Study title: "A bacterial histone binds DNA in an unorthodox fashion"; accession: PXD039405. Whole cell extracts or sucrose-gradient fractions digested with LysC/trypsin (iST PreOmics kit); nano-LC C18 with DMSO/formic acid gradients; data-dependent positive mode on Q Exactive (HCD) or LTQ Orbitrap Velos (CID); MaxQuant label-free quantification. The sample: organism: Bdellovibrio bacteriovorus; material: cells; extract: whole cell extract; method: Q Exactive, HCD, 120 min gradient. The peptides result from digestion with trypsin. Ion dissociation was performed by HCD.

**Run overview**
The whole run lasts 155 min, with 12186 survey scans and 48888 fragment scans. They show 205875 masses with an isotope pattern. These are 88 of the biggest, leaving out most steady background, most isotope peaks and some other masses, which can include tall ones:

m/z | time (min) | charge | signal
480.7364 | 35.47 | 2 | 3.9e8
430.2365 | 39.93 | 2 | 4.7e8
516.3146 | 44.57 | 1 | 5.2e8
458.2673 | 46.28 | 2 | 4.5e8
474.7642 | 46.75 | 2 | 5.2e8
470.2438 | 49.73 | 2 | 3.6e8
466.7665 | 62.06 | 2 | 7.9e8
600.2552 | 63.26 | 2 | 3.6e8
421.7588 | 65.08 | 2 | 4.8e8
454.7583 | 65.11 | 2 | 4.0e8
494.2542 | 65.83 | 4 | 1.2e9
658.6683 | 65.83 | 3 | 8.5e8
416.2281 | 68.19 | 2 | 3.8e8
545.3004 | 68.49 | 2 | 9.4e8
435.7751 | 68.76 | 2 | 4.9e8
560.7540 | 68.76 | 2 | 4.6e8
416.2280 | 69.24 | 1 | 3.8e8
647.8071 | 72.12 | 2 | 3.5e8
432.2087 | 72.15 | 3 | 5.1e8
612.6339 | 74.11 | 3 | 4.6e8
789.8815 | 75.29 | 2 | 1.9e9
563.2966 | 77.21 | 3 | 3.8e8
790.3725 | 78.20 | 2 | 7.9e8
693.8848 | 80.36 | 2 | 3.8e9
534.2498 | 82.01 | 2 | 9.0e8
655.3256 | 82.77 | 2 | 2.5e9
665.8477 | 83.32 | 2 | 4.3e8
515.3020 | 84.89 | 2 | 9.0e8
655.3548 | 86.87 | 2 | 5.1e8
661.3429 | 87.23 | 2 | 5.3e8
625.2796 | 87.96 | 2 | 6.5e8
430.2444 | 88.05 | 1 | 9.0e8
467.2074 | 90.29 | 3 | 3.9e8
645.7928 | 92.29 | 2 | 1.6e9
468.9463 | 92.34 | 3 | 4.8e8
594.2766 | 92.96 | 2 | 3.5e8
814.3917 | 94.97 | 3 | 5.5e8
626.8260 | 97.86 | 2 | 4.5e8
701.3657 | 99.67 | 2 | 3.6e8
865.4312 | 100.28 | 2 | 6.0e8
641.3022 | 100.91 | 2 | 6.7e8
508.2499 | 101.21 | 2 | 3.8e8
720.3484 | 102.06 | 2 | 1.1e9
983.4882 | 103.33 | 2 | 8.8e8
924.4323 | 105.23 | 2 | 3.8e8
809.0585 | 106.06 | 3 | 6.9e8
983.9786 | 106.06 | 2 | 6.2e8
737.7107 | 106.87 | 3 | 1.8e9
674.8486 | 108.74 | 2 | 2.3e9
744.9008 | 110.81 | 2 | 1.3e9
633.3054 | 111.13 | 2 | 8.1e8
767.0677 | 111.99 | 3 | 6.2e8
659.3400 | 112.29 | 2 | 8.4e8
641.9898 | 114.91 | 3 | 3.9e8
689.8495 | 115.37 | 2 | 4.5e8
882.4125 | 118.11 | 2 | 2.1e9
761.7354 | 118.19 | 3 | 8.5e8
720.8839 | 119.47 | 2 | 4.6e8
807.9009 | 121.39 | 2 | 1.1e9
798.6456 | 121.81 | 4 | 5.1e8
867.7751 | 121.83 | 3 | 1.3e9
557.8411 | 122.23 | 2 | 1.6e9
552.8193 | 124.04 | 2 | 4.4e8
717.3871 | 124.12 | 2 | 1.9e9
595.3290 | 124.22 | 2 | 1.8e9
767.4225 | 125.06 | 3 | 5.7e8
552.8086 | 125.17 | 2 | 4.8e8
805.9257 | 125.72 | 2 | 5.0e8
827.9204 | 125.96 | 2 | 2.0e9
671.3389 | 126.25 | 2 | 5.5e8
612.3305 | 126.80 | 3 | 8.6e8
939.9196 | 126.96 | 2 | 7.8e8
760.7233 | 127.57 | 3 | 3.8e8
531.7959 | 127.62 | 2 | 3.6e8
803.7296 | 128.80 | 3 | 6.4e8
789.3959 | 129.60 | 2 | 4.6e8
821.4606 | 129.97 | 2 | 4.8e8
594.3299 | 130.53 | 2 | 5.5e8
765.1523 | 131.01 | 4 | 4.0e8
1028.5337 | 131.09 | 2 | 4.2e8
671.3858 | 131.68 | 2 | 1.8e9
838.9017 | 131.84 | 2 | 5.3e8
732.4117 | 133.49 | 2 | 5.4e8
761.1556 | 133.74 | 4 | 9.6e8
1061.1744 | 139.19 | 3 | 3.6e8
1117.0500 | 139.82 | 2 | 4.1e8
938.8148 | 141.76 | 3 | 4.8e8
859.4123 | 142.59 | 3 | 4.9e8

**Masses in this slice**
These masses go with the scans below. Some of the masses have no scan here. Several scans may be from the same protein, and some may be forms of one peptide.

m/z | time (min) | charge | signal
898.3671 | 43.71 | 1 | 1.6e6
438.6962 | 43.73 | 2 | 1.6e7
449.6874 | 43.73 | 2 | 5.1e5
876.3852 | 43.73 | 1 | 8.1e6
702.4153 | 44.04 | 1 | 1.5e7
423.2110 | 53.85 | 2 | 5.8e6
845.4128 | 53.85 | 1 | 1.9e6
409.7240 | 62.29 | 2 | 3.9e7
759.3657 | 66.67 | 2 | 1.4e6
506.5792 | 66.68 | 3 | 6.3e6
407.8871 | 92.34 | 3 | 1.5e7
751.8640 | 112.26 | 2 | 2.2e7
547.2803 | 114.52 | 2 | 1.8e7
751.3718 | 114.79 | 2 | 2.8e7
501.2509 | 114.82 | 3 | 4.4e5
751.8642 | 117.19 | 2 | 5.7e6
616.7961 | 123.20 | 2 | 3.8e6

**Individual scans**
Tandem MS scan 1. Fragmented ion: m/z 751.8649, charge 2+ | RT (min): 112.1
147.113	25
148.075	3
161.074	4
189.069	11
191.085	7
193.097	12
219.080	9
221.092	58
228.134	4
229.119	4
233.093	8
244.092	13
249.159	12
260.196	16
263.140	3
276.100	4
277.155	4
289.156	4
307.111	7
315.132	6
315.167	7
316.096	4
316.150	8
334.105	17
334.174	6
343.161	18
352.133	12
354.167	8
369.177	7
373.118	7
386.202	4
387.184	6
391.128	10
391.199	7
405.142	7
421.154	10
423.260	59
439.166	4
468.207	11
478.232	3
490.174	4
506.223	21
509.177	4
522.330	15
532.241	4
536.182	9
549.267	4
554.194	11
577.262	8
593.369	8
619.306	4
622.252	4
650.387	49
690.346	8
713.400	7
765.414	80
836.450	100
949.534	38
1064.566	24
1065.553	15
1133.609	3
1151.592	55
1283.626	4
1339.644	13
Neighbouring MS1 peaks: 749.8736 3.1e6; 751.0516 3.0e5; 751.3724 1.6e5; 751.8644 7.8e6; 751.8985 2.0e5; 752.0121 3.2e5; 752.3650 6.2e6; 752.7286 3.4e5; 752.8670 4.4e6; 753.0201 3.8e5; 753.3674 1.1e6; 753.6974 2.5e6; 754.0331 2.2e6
Interpretation: YGMSDLAN[Deamidated]GAVYIK
Conf.: confident
Also possible: none close
Identified fragments: y1+ at 147.113; y2+ at 260.196; y3+ at 423.260; y4+ at 522.330; y5+ at 593.369; y6+ at 650.387; y7+ at 765.414; y8+ at 836.450; y9+ at 949.534; y10+ at 1064.566; y11+ at 1151.592; y13+ at 1339.644; b2+ at 221.092; b3+ at 352.133; b4+ at 439.166; b5+ at 554.194; b4-H2O+ at 421.154; b5-H2O+ at 536.182; a2+ at 193.097; GM-CO internal at 161.074; GM internal at 189.069; MS-CO internal at 191.085; MS internal at 219.080; GAV internal at 228.134; DL internal at 229.119; AN[Deamidated]G internal at 244.092; YI-CO internal at 249.159; VY internal at 263.140; GMS internal at 276.100; YI internal at 277.155; AN[Deamidated]GA internal at 315.132; MSD-H2O internal at 316.096; SDL internal at 316.150; MSD internal at 334.105; AVY internal at 334.174; N[Deamidated]GAV internal at 343.161; SDLA internal at 387.184; GMSD internal at 391.128; GAVY internal at 391.199

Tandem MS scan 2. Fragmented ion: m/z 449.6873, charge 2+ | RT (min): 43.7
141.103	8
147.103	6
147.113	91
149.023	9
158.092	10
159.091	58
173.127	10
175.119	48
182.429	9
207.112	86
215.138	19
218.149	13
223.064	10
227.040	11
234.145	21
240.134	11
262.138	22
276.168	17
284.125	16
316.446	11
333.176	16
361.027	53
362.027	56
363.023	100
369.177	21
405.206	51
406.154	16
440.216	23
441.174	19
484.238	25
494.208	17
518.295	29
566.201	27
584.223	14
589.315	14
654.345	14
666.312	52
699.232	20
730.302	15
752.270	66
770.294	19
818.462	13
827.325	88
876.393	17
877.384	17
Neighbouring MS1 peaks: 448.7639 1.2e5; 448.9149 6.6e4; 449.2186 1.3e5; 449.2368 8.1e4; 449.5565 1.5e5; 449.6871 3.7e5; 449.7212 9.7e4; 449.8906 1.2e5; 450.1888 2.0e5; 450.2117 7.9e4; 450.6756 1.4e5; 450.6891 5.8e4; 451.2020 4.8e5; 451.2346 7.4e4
Interpretation: AGWNDADK, carrying a sodium ion in place of a proton (+21.982 Da) at an undetermined site
Conf.: fairly confident
Also possible: none close
Identified fragments: y1+ at 147.113; y2+ at 262.138; y3+ at 333.176; y5+ at 584.223; y6+ at 770.294; y7+ at 827.325; b5+ at 566.201; b7+ at 752.270; prec-NH3++ at 441.174; immonium W at 159.091

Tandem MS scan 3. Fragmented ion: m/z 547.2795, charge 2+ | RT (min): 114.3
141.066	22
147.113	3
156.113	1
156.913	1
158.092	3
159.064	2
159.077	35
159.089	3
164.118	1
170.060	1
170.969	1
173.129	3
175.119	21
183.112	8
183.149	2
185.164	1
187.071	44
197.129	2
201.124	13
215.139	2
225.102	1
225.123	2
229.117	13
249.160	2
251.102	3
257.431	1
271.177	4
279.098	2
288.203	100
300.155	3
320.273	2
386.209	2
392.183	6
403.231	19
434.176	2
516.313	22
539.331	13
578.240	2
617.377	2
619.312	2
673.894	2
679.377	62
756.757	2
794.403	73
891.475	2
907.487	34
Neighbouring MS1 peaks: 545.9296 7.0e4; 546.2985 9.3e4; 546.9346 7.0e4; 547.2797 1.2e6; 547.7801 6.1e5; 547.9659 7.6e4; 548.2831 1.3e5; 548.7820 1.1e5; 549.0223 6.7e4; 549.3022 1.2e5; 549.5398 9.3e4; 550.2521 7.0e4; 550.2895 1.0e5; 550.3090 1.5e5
Interpretation: GELDYLDLR
Conf.: tentative
Also possible: GELDYIDLR (tentative)
Leucine and isoleucine cannot be told apart here.
Identified fragments for the leading candidate: y1+ at 175.119; y2+ at 288.203; y3+ at 403.231; y4+ at 516.313; y5+ at 679.377; y6+ at 794.403; y7+ at 907.487; b2+ at 187.071; b3+ at 300.155; b5+ at 578.240; y1-NH3+ at 158.092; y2-NH3+ at 271.177; a2+ at 159.077; LD-CO internal at 201.124; LD internal at 229.117; DY-CO internal at 251.102; DY internal at 279.098; LDY internal at 392.183

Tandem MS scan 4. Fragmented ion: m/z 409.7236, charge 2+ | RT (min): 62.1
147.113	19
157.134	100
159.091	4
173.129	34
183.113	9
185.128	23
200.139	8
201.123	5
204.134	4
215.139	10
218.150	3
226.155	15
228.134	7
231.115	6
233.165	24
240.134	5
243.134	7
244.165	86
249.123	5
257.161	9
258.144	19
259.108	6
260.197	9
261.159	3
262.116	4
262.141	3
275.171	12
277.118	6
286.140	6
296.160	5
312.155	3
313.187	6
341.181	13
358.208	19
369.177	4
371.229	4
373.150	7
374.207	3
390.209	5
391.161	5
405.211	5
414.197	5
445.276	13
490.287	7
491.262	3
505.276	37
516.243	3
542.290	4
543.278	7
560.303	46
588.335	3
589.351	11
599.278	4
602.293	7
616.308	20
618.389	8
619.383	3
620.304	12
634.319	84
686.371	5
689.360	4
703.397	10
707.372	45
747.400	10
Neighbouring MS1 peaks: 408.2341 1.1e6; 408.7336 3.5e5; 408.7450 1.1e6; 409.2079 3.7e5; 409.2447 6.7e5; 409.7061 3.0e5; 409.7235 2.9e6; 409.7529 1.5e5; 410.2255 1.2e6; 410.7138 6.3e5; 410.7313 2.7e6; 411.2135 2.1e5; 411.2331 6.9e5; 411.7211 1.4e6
Interpretation: ALEFNPK
Conf.: confident
Also possible: none close
Identified fragments: y1+ at 147.113; y2+ at 244.165; y3+ at 358.208; y4+ at 505.276; y5+ at 634.319; y6+ at 747.400; y6++ at 374.207; b2+ at 185.128; y2-H2O+ at 226.155; y3-NH3+ at 341.181; y5-H2O+ at 616.308; b3-H2O+ at 296.160; a2+ at 157.134; LE-CO internal at 215.139; LE internal at 243.134; EF-CO internal at 249.123; EF-H2O internal at 259.108; EF internal at 277.118; EFN-H2O internal at 373.150; EFN internal at 391.161

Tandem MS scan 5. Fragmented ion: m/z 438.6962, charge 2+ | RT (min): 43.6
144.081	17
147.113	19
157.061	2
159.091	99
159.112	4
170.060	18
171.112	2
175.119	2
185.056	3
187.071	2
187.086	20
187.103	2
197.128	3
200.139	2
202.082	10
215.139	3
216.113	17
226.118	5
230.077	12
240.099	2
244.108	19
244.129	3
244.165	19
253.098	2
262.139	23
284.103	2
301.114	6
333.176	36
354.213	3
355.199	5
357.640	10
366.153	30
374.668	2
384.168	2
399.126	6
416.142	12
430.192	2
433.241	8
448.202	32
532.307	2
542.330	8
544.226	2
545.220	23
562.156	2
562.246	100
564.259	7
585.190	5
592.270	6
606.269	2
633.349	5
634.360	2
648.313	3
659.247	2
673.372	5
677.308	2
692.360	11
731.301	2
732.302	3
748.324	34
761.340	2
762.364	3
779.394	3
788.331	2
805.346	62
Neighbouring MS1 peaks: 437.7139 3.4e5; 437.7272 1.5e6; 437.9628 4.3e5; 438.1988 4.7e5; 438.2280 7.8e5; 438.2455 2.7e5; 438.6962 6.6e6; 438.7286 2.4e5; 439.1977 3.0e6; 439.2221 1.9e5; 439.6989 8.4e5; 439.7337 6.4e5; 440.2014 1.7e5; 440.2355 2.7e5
Against scan 2, the neutral mass is about 21.98 Da lighter. Shared peaks include that scan's y1+, y2+ and y3+. Moved by the same mass: that scan's y5+ to 562.246, y6+ to 748.324, y7+ to 805.346.
Interpretation: AGWNDADK
Conf.: confident
Also possible: none close
Identified fragments: y1+ at 147.113; y2+ at 262.139; y3+ at 333.176; y4+ at 448.202; y5+ at 562.246; y6+ at 748.324; y6++ at 374.668; y7+ at 805.346; y2-H2O+ at 244.129; y4-H2O+ at 430.192; y5-NH3+ at 545.220; y6-NH3+ at 731.301; y6-NH3++ at 366.153; DA internal at 187.071; ND-CO internal at 202.082; GW-CO internal at 216.113; ND internal at 230.077; GW internal at 244.108; NDA internal at 301.114; NDAD internal at 416.142; immonium W at 159.091

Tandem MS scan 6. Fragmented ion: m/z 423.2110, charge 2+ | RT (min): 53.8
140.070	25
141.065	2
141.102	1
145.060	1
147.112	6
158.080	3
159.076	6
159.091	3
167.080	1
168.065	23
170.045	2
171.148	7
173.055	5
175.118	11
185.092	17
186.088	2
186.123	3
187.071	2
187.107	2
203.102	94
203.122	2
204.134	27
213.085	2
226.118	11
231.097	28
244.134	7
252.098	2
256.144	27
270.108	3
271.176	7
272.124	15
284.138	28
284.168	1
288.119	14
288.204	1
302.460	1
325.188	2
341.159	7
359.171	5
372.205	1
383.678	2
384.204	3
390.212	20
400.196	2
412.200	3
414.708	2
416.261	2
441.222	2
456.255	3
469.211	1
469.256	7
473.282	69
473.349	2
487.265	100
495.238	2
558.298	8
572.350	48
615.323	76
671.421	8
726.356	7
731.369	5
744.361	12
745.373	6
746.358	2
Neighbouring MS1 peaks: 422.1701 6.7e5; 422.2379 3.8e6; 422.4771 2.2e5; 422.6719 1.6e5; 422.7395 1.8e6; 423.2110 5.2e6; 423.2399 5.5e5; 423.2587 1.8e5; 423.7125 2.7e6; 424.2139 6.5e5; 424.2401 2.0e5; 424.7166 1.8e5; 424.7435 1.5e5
Interpretation: TEGAPWGK
Conf.: confident
Also possible: none close
Identified fragments: y1+ at 147.112; y2+ at 204.134; y3+ at 390.212; y4+ at 487.265; y4++ at 244.134; y5+ at 558.298; y6+ at 615.323; y7+ at 744.361; b2+ at 231.097; b3+ at 288.119; y2-H2O+ at 186.123; y2-NH3+ at 187.107; y4-H2O+ at 469.256; y7-H2O+ at 726.356; b2-H2O+ at 213.085; b3-H2O+ at 270.108; a2+ at 203.102; EG-CO internal at 159.076; EG internal at 187.071; GAP internal at 226.118; PW-CO internal at 256.144; PW internal at 284.138; PWG internal at 341.159; GAPW internal at 412.200; immonium W at 159.091
Probable co-eluting peptide: GDVVGQIR, 2+, precursor 422.24. Ions: b2+ at 173.055; y1+ at 175.118; b3+ at 272.124; y2+ at 288.204; y3+ at 416.261; y4+ at 473.282; y5+ at 572.350; y6+ at 671.421

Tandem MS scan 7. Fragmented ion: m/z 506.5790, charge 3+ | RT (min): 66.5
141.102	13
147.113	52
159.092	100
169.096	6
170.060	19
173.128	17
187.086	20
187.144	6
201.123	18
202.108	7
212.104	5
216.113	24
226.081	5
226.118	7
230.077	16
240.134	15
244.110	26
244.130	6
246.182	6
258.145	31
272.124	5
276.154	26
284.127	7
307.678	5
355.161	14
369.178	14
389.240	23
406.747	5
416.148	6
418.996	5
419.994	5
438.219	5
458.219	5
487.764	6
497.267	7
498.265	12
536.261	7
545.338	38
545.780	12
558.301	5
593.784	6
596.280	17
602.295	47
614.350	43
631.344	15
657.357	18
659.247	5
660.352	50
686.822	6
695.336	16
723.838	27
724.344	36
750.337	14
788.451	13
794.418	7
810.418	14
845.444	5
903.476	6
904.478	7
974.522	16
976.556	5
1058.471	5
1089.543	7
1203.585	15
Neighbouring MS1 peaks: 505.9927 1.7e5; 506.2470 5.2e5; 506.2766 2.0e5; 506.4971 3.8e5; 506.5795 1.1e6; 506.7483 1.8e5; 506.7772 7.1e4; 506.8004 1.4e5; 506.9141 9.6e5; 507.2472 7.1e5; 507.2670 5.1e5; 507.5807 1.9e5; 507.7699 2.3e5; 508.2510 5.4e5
Relative to scan 5, the neutral mass is about 641.34 Da heavier. Recurring here: scan 5's y1+. Shifted by that mass, divided by the ion's charge: scan 5's y2+ to 903.476 (y8+ here), y3+ to 974.522 (y9+ here), y4+ to 1089.543 (y10+ here), y5+ to 1203.585 (y11+ here), y6++ to 695.336 (y12++ here).
Interpretation: AGWNDADKN[Deamidated]GVLEK
Conf.: confident
Also possible: none close
Identified fragments: y1+ at 147.113; y2+ at 276.154; y3+ at 389.240; y6+ at 660.352; y7+ at 788.451; y8+ at 903.476; y9+ at 974.522; y9++ at 487.764; y10+ at 1089.543; y11+ at 1203.585; y11++ at 602.295; y12++ at 695.336; y13++ at 723.838; y2-H2O+ at 258.145; y10-H2O++ at 536.261; y11-NH3++ at 593.784; y12-NH3++ at 686.822; GW-CO internal at 216.113; ND internal at 230.077; GW internal at 244.110; DK internal at 244.130; N[Deamidated]GV internal at 272.124; immonium W at 159.092; y13++ iso1 at 724.344; y8+ iso1 at 904.478

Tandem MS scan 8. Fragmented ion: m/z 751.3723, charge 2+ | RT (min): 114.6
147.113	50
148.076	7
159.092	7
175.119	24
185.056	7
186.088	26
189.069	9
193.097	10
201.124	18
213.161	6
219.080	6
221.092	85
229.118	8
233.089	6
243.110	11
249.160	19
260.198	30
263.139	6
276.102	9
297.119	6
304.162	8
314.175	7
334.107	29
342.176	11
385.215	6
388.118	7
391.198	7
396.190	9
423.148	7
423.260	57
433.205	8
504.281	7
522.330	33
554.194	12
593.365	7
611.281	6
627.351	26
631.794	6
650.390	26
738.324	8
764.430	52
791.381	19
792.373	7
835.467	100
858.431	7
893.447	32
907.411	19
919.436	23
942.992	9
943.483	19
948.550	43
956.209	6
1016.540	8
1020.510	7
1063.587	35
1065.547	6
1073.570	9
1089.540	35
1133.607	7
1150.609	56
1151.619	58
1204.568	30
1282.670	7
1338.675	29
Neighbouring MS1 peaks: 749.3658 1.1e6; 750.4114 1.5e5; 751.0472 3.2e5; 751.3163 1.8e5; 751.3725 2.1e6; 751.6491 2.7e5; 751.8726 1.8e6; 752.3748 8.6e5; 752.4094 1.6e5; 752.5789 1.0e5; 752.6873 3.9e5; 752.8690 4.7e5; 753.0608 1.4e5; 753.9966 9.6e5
Compared with scan 1, the neutral mass is about 0.99 Da lighter. Recurring here: that scan's b2+, b5+, y1+, y2+, y3+, y4+, y5+ and y6+. Shifted by that mass: that scan's y7+ to 764.430, y8+ to 835.467, y9+ to 948.550, y10+ to 1063.587, y11+ to 1150.609.
Interpretation: YGMSDLANGAVYIK
Conf.: confident
Also possible: none close
Identified fragments: y1+ at 147.113; y2+ at 260.198; y3+ at 423.260; y4+ at 522.330; y5+ at 593.365; y6+ at 650.390; y7+ at 764.430; y8+ at 835.467; y9+ at 948.550; y10+ at 1063.587; y11+ at 1150.609; y13+ at 1338.675; b2+ at 221.092; b5+ at 554.194; a2+ at 193.097; AN internal at 186.088; GM internal at 189.069; DL-CO internal at 201.124; MS internal at 219.080; DL internal at 229.118; ANG internal at 243.110; VY internal at 263.139; GMS internal at 276.102; MSD internal at 334.107; NGAV internal at 342.176; GAVY internal at 391.198; y11+ iso1 at 1151.619

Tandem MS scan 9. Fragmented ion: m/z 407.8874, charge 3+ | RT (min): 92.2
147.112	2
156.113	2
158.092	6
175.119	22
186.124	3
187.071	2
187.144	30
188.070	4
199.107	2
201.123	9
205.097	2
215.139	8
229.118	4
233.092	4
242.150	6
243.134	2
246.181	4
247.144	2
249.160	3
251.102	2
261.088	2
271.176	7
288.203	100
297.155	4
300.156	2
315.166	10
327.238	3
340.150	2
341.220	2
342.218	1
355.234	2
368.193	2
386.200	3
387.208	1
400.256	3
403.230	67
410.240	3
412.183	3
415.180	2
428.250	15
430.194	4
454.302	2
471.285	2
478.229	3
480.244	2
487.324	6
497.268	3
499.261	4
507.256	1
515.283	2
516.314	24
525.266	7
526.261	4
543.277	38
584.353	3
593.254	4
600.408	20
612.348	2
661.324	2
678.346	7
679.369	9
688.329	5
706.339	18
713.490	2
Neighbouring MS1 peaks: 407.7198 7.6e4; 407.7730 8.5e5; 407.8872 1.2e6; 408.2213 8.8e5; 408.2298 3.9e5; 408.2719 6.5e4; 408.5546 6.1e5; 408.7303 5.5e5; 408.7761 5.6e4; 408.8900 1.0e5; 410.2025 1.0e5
Interpretation: KGELDYLDLR
Conf.: tentative
Also possible: KGELDYIDLR (tentative)
Leucine and isoleucine cannot be told apart here.
Identified fragments for the leading candidate: y1+ at 175.119; y2+ at 288.203; y3+ at 403.230; y4+ at 516.314; b2+ at 186.124; b3+ at 315.166; b4+ at 428.250; b5+ at 543.277; b6+ at 706.339; y1-NH3+ at 158.092; y2-NH3+ at 271.176; y3-NH3+ at 386.200; b3-H2O+ at 297.155; b4-H2O+ at 410.240; b5-H2O+ at 525.266; b6-H2O+ at 688.329; a4+ at 400.256; a5+ at 515.283; a6+ at 678.346; GE internal at 187.071; LD-CO internal at 201.123; EL-CO internal at 215.139; LD internal at 229.118; EL internal at 243.134; GEL internal at 300.156; GELD internal at 415.180

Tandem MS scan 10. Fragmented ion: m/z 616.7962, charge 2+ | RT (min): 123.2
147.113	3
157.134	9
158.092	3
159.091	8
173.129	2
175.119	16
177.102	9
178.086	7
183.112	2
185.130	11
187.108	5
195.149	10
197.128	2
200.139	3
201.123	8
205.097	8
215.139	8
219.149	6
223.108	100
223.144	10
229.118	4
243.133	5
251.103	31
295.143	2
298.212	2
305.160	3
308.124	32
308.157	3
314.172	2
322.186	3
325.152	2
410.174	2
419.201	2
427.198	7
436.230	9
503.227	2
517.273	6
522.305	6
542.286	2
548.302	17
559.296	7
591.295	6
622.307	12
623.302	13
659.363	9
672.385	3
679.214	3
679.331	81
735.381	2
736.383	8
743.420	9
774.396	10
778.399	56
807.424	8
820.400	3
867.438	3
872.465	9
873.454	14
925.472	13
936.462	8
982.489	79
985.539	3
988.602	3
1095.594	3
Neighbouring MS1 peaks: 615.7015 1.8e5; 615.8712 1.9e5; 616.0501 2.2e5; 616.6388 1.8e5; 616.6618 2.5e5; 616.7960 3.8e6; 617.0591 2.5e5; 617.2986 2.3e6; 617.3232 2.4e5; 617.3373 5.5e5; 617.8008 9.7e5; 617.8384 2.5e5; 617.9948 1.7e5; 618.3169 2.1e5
Interpretation: SYGFVGWNFR
Conf.: confident
Also possible: none close
Identified fragments: y1+ at 175.119; y2+ at 322.186; y3+ at 436.230; y4+ at 622.307; y5+ at 679.331; y6+ at 778.399; y7+ at 925.472; y8+ at 982.489; b2+ at 251.103; b3+ at 308.124; y1-NH3+ at 158.092; y2-NH3+ at 305.160; y3-NH3+ at 419.201; a2+ at 223.108; GF-CO internal at 177.102; GF internal at 205.097; immonium W at 159.091

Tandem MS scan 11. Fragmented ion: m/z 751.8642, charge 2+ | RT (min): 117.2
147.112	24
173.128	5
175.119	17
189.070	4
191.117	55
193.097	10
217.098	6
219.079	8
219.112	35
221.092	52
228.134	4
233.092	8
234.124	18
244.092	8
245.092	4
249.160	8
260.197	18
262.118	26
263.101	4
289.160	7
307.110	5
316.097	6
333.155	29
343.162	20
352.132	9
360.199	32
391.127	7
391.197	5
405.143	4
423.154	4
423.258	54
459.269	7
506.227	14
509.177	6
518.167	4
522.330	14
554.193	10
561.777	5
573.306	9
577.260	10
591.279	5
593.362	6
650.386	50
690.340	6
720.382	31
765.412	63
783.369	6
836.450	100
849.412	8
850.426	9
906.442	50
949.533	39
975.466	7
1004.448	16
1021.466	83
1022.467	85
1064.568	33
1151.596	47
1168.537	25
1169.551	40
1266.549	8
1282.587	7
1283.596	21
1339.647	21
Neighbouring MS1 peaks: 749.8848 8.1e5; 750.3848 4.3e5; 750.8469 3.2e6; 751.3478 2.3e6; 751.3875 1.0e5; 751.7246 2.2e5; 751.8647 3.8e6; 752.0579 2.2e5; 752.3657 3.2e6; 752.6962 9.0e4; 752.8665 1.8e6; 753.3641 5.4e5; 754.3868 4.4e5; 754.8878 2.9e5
The same precursor as scan 1, but 5 min later. Recurring here: scan 1's y5+, y6+, y7+, y8+, y9+, y10+, y11+ and y13+.
Interpretation: YGMSDLAN[Deamidated]GAVYIK
Conf.: confident
Also possible: none close
Identified fragments: y1+ at 147.112; y2+ at 260.197; y3+ at 423.258; y4+ at 522.330; y5+ at 593.362; y6+ at 650.386; y7+ at 765.412; y8+ at 836.450; y9+ at 949.533; y10+ at 1064.568; y11+ at 1151.596; y13+ at 1339.647; b2+ at 221.092; b3+ at 352.132; b5+ at 554.193; a2+ at 193.097; GM internal at 189.070; MS internal at 219.079; GAV internal at 228.134; AN[Deamidated]G internal at 244.092; N[Deamidated]GAV internal at 343.162; GMSD internal at 391.127; GAVY internal at 391.197

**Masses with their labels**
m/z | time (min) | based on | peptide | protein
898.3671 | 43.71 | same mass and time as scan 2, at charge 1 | AGWNDADK with a sodium ion in place of a proton (+21.982 Da); the site is not settled | dppA
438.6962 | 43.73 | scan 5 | AGWNDADK | dppA
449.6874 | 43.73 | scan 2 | AGWNDADK, carrying a sodium ion in place of a proton (+21.982 Da) at an undetermined site | dppA
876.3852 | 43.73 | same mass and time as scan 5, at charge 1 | AGWNDADK | dppA
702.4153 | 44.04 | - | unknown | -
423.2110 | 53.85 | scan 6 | TEGAPWGK | dppA
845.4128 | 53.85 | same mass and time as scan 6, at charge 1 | TEGAPWGK | dppA
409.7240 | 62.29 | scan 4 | ALEFNPK | dppA
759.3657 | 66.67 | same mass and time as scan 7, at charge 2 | AGWNDADKN[Deamidated]GVLEK | dppA
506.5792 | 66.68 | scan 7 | AGWNDADKN[Deamidated]GVLEK | dppA
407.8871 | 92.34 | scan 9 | KGELDYLDLR (I or L uncertain) | dppA
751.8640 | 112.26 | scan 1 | YGMSDLAN[Deamidated]GAVYIK | dppA
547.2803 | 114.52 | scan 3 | GELDYLDLR (I or L uncertain) | dppA
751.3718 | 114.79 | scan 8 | YGMSDLANGAVYIK | dppA
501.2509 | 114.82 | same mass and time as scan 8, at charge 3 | YGMSDLANGAVYIK | dppA
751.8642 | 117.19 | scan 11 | YGMSDLAN[Deamidated]GAVYIK | dppA
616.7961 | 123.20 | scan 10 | SYGFVGWNFR | dppA

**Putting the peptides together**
- Scans 1, 2, 3, 4, 5, 6, 7, 8, 9, 10 and 11: 8 peptides of ABC-type Dipeptide transport protein, periplasmic (dppA, Q6MQU9). These scans cover residues 247-256, 264-271, 285-294, 322-335, 344-350 and 359-372 of its 540 residues.